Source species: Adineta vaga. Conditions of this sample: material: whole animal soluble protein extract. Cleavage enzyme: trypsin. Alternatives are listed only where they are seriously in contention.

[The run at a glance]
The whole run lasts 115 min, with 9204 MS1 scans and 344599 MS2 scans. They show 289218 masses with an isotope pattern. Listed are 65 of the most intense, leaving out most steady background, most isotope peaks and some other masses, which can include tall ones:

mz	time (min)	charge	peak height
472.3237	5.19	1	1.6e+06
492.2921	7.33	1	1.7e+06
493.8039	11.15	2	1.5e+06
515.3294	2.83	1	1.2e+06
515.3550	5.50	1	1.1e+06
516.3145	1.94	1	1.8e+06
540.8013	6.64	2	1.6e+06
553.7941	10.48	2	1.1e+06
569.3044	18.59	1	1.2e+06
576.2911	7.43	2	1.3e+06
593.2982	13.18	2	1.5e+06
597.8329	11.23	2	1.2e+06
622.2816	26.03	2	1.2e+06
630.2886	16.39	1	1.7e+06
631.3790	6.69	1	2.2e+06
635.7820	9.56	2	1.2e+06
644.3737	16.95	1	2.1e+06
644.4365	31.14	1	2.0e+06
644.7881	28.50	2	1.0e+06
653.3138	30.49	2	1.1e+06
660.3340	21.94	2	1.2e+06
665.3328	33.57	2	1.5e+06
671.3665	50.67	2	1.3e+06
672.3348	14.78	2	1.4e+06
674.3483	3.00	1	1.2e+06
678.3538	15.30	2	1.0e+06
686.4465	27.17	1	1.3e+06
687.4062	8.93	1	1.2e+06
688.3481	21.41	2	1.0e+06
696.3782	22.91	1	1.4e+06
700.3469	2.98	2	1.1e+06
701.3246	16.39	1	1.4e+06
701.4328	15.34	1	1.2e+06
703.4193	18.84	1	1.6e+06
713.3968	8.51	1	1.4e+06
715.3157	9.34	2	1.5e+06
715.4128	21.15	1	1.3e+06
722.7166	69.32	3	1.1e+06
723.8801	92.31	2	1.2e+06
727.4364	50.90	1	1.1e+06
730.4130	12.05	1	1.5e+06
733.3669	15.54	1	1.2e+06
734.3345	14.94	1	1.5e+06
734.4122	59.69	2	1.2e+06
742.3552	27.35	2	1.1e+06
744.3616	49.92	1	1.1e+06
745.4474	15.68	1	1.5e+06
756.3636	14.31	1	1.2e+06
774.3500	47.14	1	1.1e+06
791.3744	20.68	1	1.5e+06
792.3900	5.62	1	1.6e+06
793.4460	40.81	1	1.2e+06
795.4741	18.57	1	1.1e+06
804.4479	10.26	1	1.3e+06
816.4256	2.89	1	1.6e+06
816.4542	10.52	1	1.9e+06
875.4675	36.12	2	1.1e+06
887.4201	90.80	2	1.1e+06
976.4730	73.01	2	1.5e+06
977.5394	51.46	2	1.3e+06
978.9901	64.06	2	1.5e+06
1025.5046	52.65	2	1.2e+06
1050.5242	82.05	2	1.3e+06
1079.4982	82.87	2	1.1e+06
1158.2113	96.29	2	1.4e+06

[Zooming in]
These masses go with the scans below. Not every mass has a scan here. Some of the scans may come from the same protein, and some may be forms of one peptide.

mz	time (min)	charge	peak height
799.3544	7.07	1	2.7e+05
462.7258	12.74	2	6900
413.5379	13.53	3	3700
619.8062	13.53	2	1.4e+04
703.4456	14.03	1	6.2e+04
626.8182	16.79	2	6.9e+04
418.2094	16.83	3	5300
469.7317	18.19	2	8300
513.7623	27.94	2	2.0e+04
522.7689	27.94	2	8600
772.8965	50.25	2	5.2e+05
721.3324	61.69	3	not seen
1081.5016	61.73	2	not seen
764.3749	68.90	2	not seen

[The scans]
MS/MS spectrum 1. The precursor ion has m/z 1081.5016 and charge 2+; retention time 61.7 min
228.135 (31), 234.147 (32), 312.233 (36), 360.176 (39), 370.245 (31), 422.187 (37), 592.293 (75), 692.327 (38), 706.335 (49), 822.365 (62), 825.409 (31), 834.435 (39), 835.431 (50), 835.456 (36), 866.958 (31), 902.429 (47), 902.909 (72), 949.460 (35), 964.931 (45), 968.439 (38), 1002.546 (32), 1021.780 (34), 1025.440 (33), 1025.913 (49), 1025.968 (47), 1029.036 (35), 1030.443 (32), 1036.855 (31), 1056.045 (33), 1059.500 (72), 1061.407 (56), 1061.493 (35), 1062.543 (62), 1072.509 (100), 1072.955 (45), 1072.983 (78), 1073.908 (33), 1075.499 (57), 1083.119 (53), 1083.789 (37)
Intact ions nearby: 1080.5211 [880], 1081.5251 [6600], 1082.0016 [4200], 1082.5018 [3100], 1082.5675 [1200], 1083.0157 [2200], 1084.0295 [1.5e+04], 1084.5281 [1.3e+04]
Leading candidate: LNMAFNMYDIDKNGSVDSK (0.99)
Protein: a variant or close relative of EF-hand domain-containing protein (XAT740_LOCUS23844, A0A814Y0C9, Adineta ricciae)
Peak assignments: y2 +SK 234.147, y6 592.293, y7 +N 706.335, y8 +K 834.435, y9 +D 949.460, y10 +I 1062.543, b2 +LN 228.135, b7 822.365, b17++ 964.931, precursor-NH3++ 1072.983

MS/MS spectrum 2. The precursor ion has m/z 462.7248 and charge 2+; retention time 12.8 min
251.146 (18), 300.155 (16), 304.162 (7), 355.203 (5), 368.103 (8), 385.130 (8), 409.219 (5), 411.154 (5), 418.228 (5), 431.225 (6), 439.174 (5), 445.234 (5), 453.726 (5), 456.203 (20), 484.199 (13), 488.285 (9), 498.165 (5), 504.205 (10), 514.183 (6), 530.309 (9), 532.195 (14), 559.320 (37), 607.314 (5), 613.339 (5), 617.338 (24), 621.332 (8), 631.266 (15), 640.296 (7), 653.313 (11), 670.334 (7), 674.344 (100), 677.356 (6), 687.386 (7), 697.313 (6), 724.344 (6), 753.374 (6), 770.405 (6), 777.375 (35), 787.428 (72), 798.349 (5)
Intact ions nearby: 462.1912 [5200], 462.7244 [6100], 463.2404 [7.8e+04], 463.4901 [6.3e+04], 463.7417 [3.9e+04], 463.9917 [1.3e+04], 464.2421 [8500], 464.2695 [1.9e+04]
Leading candidate: FC(cam)SHVFK (0.99)
Protein: EF-hand domain-containing protein (XAT740_LOCUS23844, A0A814Y0C9, Adineta ricciae)
Peak assignments: y4 530.309, y5 +S 617.338, y6 +C(cam) 777.375, b4 532.195, b5 +V 631.266, b4-H2O 514.183, a4 504.205, precursor-H2O++ 453.726
Probably co-isolated: HLDAALER (2+), giving y2 304.162, y4 488.285, y5 559.320, b6 621.332, y6 674.344, y7 787.428

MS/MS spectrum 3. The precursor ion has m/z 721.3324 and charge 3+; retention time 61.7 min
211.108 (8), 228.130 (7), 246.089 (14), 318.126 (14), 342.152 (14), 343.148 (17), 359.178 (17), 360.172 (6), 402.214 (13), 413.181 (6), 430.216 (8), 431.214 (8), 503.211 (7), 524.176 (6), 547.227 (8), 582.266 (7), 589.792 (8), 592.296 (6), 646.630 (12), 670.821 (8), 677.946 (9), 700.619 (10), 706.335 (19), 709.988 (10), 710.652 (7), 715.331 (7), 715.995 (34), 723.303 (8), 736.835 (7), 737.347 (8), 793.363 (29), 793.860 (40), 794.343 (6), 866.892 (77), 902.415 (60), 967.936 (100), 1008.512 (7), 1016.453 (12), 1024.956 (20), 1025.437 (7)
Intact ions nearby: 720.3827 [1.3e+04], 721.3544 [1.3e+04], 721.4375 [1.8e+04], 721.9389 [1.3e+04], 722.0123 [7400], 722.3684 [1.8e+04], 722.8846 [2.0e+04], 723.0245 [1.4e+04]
Leading candidate: LNMAFNMYDIDKNGSVDSK (0.90)
Protein: a variant or close relative of EF-hand domain-containing protein (XAT740_LOCUS23844, A0A814Y0C9, Adineta ricciae)
Peak assignments: y6 592.296, y7 +N 706.335, y12++ 670.821, y14++ +NM 793.363, y15++ +F 866.892, y16++ +A 902.415, y17++ +M 967.936, y18++ +N 1024.956, b3 +LNM 359.178, b4 +A 430.216, y4-NH3 431.214, y18-NH3++ 1016.453, b2-NH3 211.108, b3-NH3 342.152, b4-NH3 413.181, a4 402.214, precursor-H2O+++ 715.331, int(NM) 246.089, y14++ 13C 793.860

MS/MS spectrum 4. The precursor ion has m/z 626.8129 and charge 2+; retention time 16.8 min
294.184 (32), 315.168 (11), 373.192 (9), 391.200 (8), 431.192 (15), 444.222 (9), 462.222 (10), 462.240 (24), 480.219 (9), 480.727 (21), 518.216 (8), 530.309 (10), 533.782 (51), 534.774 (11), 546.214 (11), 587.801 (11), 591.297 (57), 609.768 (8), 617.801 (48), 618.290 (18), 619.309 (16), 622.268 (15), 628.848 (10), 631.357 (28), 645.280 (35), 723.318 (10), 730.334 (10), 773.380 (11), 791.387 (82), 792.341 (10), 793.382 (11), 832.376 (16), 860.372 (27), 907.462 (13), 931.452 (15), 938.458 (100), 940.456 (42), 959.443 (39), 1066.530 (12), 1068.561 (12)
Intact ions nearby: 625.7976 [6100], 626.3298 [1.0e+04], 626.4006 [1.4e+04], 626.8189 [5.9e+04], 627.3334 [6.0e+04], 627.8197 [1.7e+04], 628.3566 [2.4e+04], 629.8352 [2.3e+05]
Leading candidate: ADKFC(cam)THVFK (0.99)
Protein: a variant or close relative of EF-hand domain-containing protein (XAT740_LOCUS23844, A0A814Y0C9, Adineta ricciae)
Peak assignments: y2 +FK 294.184, y4 +HV 530.309, y5 +T 631.357, y6 +C(cam) 791.387, y7 +F 938.458, y8++ +K 533.782, y9++ +D 591.297, b3 +ADK 315.168, b4 +F 462.240, b5 +C(cam) 622.268, b6 +T 723.318, b7 +H 860.372, b8 +V 959.443, b8++ 480.219, y6-H2O 773.380, b4-H2O 444.222, a7 832.376, a8 931.452, precursor-H2O++ 617.801, precursor-NH3++ 618.290, int(DKF) 391.200, int(FC(cam)TH) 546.214

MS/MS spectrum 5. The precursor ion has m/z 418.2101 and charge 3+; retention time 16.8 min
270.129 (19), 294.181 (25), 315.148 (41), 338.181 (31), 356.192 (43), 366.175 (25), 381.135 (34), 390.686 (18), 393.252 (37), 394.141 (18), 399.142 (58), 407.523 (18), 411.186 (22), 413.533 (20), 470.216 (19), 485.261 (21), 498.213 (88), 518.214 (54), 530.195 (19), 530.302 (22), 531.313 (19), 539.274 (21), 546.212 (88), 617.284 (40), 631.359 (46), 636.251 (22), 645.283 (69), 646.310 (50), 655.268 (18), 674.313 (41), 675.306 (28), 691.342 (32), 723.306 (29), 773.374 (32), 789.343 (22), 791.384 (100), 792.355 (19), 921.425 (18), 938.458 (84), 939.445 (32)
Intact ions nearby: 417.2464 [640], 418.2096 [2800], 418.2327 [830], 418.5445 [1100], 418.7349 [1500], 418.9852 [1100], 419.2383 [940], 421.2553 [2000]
Same neutral mass as scan 4, in a different charge state and at about the same time. Recurring here: that scan's b6, y2, y4, y5, y6 and y7.
Leading candidate: ADKFC(cam)THVFK (0.99)
Protein: a variant or close relative of EF-hand domain-containing protein (XAT740_LOCUS23844, A0A814Y0C9, Adineta ricciae)
Peak assignments: y2 +FK 294.181, y3 +V 393.252, y4 +H 530.302, y5 +T 631.359, y6 +C(cam) 791.384, y7 +F 938.458, b6 723.306, y6-H2O 773.374, y7-NH3 921.425, int(THV) 338.181, int(C(cam)TH-H2O) 381.135, int(C(cam)TH) 399.142, int(C(cam)THV) 498.213, int(FC(cam)TH) 546.212

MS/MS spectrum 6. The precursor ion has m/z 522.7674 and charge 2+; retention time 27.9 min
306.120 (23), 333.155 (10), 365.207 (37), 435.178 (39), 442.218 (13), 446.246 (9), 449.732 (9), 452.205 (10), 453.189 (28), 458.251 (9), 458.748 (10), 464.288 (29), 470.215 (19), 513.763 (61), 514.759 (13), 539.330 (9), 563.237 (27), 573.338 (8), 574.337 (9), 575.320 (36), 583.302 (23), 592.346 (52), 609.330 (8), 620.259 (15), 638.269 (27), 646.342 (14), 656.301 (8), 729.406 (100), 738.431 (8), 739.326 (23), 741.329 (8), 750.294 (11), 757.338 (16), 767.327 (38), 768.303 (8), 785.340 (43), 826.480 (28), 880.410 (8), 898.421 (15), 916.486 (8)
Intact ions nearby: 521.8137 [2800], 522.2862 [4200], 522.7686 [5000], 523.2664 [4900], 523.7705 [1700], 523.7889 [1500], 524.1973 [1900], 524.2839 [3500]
Leading candidate: EWHQGFLK (0.99)
Protein: EF-hand domain-containing protein (XAT740_LOCUS23844, A0A814Y0C9, Adineta ricciae)
Peak assignments: y4 464.288, y5 +Q 592.346, y6 +H 729.406, y6++ 365.207, y7++ +W 458.251, b3 +EWH 453.189, b5 +QG 638.269, b6 +F 785.340, b7 +L 898.421, y5-NH3 575.320, y7-NH3++ 449.732, b3-H2O 435.178, b4-H2O 563.237, b5-H2O 620.259, b6-H2O 767.327, b7-H2O 880.410, precursor-H2O++ 513.763, int(QGF) 333.155, int(WHQ) 452.205, int(HQGF) 470.215

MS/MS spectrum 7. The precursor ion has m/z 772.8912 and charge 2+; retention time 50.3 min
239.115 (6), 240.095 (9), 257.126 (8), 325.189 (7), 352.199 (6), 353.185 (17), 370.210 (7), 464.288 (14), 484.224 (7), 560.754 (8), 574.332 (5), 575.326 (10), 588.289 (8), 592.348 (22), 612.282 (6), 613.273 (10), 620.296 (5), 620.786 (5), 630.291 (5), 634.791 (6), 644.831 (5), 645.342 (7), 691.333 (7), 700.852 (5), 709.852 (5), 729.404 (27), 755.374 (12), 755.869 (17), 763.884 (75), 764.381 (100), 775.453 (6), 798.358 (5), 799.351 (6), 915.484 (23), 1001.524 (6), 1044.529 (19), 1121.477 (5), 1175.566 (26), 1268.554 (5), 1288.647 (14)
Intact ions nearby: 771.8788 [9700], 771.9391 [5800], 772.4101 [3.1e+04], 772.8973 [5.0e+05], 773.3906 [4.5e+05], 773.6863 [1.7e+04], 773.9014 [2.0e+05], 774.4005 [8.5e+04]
Against scan 6, this peptide measures about 500.25 Da heavier. The peaks in common include that scan's y4, y5 and y6.
Leading candidate: QQIMEWHQGFLK (0.99)
Protein: EF-hand domain-containing protein (XAT740_LOCUS23844, A0A814Y0C9, Adineta ricciae)
Peak assignments: y4 464.288, y5 +Q 592.348, y6 +H 729.404, y7 +W 915.484, y8 +E 1044.529, y9 +M 1175.566, y9++ 588.289, y10 +I 1288.647, y10++ 644.831, b2 +QQ 257.126, b3 +I 370.210, b5 +ME 630.291, y5-NH3 575.326, b2-H2O 239.115, b2-NH3 240.095, b3-H2O 352.199, b3-NH3 353.185, b4-NH3 484.224, b5-H2O 612.282, b5-NH3 613.273, b6-H2O 798.358, b6-NH3 799.351, b9-NH3 1121.477, b9-H2O++ 560.754, b10-NH3 1268.554, b11-NH3++ 691.333, precursor-H2O++ 763.884, precursor-NH3++ 764.381

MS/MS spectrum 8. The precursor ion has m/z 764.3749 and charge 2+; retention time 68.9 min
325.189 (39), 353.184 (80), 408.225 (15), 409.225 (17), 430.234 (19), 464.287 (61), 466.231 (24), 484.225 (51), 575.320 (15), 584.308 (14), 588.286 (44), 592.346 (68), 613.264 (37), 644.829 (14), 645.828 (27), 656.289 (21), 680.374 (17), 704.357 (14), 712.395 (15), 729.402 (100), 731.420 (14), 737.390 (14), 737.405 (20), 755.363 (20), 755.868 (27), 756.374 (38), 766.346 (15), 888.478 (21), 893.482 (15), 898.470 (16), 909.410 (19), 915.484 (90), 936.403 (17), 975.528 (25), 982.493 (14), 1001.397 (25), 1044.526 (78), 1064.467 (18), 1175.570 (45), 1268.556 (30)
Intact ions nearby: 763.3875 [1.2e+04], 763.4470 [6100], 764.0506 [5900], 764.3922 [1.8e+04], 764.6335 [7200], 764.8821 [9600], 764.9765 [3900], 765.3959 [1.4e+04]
Against scan 7, the neutral mass is about 17.03 Da lighter. Shared peaks include that scan's y4, y5, y6, y7, y8, y9, y9++ and y10++. Shifted by that mass: scan 7's b3 to 353.184, b5 to 613.264.
Leading candidate: (pyro)-QQIMEWHQGFLK (0.99)
Protein: EF-hand domain-containing protein (XAT740_LOCUS23844, A0A814Y0C9, Adineta ricciae)
Peak assignments: y4 464.287, y5 +Q 592.346, y6 +H 729.402, y7 +W 915.484, y8 +E 1044.526, y9 +M 1175.570, y9++ 588.286, y10++ +I 644.829, b3 +(pyro)-QQI 353.184, b4 +M 484.225, b5 +E 613.264, b7 +WH 936.403, b8 +Q 1064.467, b10 +GF 1268.556, y5-NH3 575.320, y7-NH3 898.470, a3 325.189, precursor-H2O++ 755.363, precursor-NH3++ 755.868, precursor-NH3++ 13C 756.374

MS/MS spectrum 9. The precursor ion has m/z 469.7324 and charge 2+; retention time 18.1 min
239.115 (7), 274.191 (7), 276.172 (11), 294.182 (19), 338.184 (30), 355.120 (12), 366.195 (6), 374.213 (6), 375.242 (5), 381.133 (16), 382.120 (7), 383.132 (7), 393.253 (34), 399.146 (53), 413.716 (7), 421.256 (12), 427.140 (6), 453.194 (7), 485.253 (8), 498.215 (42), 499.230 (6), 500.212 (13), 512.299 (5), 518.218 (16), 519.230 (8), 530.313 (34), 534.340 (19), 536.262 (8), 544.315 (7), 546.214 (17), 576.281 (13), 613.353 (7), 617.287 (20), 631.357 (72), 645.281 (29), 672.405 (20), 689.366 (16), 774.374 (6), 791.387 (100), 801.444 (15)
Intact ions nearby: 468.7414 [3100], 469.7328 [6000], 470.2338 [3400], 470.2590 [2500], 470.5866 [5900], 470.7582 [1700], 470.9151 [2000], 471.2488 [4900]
Relative to scan 5, the neutral mass is about 314.16 Da lighter. The peaks in common include scan 5's y2, y3, y4, y5 and y6.
Leading candidate: FC(cam)THVFK (0.99)
Protein: a variant or close relative of EF-hand domain-containing protein (XAT740_LOCUS23844, A0A814Y0C9, Adineta ricciae)
Peak assignments: y2 +FK 294.182, y3 +V 393.253, y4 +H 530.313, y5 +T 631.357, y6 +C(cam) 791.387, b4 546.214, b5 +V 645.281, y2-H2O 276.172, y3-H2O 375.242, y4-H2O 512.299, y5-H2O 613.353, a4 518.218, a5 617.287, int(TH) 239.115, int(THV) 338.184, int(C(cam)TH-H2O) 381.133, int(C(cam)TH) 399.146, int(THVF) 485.253, int(C(cam)THV) 498.215

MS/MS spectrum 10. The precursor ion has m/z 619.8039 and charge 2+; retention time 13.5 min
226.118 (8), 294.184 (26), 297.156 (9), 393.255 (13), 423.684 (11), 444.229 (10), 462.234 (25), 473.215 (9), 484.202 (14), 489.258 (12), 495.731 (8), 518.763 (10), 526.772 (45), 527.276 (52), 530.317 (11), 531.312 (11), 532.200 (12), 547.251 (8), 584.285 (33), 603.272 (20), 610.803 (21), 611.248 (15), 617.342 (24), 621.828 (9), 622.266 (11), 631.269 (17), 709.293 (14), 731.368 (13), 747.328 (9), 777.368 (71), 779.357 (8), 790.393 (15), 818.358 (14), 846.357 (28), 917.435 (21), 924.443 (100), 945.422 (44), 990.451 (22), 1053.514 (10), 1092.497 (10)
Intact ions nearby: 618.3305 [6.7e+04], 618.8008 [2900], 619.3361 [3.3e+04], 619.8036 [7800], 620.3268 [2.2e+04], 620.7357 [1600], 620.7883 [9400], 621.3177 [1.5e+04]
Compared with scan 2, this peptide measures about 314.16 Da heavier. Shared peaks include scan 2's y4, y5 and y6. Shifted by that mass: that scan's b4 to 846.357 (b7 here), b5 to 945.422 (b8 here).
Leading candidate: ADKFC(cam)SHVFK (0.99)
Protein: EF-hand domain-containing protein (XAT740_LOCUS23844, A0A814Y0C9, Adineta ricciae)
Peak assignments: y2 +FK 294.184, y3 +V 393.255, y4 +H 530.317, y5 +S 617.342, y6 +C(cam) 777.368, y7 +F 924.443, y8++ +K 526.772, y9++ +D 584.285, b4 462.234, b5 +C(cam) 622.266, b6 +S 709.293, b7 +H 846.357, b7++ 423.684, b8 +V 945.422, b8++ 473.215, b9 +F 1092.497, b3-H2O 297.156, b4-H2O 444.229, a7 818.358, a8 917.435, precursor-H2O++ 610.803, int(FC(cam)SH) 532.200, y8++ 13C 527.276

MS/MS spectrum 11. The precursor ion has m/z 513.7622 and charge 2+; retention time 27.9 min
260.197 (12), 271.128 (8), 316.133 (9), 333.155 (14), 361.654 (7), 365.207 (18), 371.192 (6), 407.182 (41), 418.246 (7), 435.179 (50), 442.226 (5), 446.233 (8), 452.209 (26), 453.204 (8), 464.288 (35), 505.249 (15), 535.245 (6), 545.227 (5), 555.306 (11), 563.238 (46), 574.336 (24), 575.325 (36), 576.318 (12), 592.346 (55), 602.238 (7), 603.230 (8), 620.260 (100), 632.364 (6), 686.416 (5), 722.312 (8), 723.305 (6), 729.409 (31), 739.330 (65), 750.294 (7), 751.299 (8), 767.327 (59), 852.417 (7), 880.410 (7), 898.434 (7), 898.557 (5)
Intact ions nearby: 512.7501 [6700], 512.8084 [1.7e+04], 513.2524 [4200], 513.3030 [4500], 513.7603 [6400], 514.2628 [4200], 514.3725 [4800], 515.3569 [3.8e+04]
Against scan 6, the neutral mass is about 18.01 Da lighter. Shared peaks include that scan's y4, y5, y6 and y6++. Moved by the same mass: scan 6's b3 to 435.179, b5 to 620.260, b6 to 767.327, b7 to 880.410.
Leading candidate: (pyro)-EWHQGFLK (0.75)
Protein: EF-hand domain-containing protein (XAT740_LOCUS23844, A0A814Y0C9, Adineta ricciae), if the peptide is right
Peak assignments: y2 +LK 260.197, y4 +GF 464.288, y5 +Q 592.346, y6 +H 729.409, y6++ 365.207, b3 +(pyro)-EWH 435.179, b4 +Q 563.238, b5 +G 620.260, b6 +F 767.327, b7 +L 880.410, y5-NH3 575.325, b4-H2O 545.227, b5-NH3 603.230, a3 407.182, a4 535.245, a6 739.330, a7 852.417, precursor-NH3++ 505.249, int(QGF) 333.155, int(WHQ) 452.209

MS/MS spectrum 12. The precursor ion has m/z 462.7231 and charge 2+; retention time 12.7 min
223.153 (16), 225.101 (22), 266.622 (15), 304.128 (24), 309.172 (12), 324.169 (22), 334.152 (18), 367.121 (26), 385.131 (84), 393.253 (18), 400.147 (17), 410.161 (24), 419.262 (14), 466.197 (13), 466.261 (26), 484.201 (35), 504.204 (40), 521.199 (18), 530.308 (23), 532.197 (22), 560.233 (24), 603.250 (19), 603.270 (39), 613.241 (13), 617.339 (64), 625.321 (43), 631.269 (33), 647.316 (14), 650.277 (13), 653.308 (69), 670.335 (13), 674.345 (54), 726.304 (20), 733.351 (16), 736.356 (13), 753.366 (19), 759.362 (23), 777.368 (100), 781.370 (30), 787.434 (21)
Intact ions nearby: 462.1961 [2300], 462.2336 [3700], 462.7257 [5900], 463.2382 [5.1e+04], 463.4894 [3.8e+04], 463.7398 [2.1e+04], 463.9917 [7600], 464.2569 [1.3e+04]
Same precursor as scan 2 and at about the same time. The peaks in common include that scan's b4, b5, y4, y5 and y6.
Leading candidate: FC(cam)SHVFK (0.98)
Protein: EF-hand domain-containing protein (XAT740_LOCUS23844, A0A814Y0C9, Adineta ricciae)
Peak assignments: y3 +VFK 393.253, y4 +H 530.308, y5 +S 617.339, y5++ 309.172, y6 +C(cam) 777.368, b4 532.197, b5 +V 631.269, y6-H2O 759.362, a4 504.204, a5 603.270, int(SHV) 324.169, int(C(cam)SH-H2O) 367.121, int(C(cam)SH) 385.131, int(C(cam)SHV) 484.201

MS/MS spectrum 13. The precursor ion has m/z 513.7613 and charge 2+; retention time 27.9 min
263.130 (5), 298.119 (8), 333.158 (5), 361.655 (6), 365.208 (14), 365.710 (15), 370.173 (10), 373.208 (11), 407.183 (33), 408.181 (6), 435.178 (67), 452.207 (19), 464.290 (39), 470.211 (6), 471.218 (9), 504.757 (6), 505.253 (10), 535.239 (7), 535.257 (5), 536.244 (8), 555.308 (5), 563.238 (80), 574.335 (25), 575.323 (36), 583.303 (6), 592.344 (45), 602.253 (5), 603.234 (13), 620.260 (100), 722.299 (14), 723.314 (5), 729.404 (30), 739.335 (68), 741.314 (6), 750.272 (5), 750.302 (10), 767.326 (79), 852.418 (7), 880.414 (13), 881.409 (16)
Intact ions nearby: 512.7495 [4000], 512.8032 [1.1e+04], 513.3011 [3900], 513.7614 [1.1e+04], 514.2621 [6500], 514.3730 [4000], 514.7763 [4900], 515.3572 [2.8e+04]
Against scan 6, the neutral mass is about 18.01 Da lighter. Recurring here: scan 6's y4, y5, y6 and y6++. Shifted by that mass: scan 6's b3 to 435.178, b5 to 620.260, b6 to 767.326, b7 to 880.414.
Leading candidate: (pyro)-EWHQGFLK (0.75)
Protein: EF-hand domain-containing protein (XAT740_LOCUS23844, A0A814Y0C9, Adineta ricciae), if the peptide is right
Peak assignments: y4 464.290, y5 +Q 592.344, y6 +H 729.404, y6++ 365.208, b2 +(pyro)-EW 298.119, b3 +H 435.178, b4 +Q 563.238, b5 +G 620.260, b6 +F 767.326, b7 +L 880.414, y5-NH3 575.323, b5-H2O 602.253, b5-NH3 603.234, b6-NH3 750.302, a3 407.183, a4 535.239, a6 739.335, a7 852.418, precursor-H2O++ 504.757, precursor-NH3++ 505.253, int(QGF) 333.158, int(WHQ) 452.207

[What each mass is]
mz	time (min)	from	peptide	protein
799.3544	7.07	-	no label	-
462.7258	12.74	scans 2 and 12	FC(cam)SHVFK	EF-hand domain-containing protein (A0A814Y0C9)
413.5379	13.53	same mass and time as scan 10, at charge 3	ADKFC(cam)SHVFK	EF-hand domain-containing protein (A0A814Y0C9)
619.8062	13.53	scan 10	ADKFC(cam)SHVFK	EF-hand domain-containing protein (A0A814Y0C9)
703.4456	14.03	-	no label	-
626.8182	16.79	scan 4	ADKFC(cam)THVFK	a variant or close relative of EF-hand domain-containing protein (A0A814Y0C9)
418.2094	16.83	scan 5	ADKFC(cam)THVFK	a variant or close relative of EF-hand domain-containing protein (A0A814Y0C9)
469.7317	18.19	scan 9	FC(cam)THVFK	a variant or close relative of EF-hand domain-containing protein (A0A814Y0C9)
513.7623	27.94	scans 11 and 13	(pyro)-EWHQGFLK (uncertain)	EF-hand domain-containing protein (A0A814Y0C9), if the peptide is right
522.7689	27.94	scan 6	EWHQGFLK	EF-hand domain-containing protein (A0A814Y0C9)
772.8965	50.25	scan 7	QQIMEWHQGFLK	EF-hand domain-containing protein (A0A814Y0C9)
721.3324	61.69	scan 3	LNMAFNMYDIDKNGSVDSK	a variant or close relative of EF-hand domain-containing protein (A0A814Y0C9)
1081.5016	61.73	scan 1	LNMAFNMYDIDKNGSVDSK	a variant or close relative of EF-hand domain-containing protein (A0A814Y0C9)
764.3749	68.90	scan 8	(pyro)-QQIMEWHQGFLK	EF-hand domain-containing protein (A0A814Y0C9)

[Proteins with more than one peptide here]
- Scans 1, 2, 3, 4, 5, 6, 7, 8, 9, 10 and 12: 7 peptides of EF-hand domain-containing protein (XAT740_LOCUS23844, A0A814Y0C9, Adineta ricciae) or of its close relatives. Scans 11 and 13 may belong here too.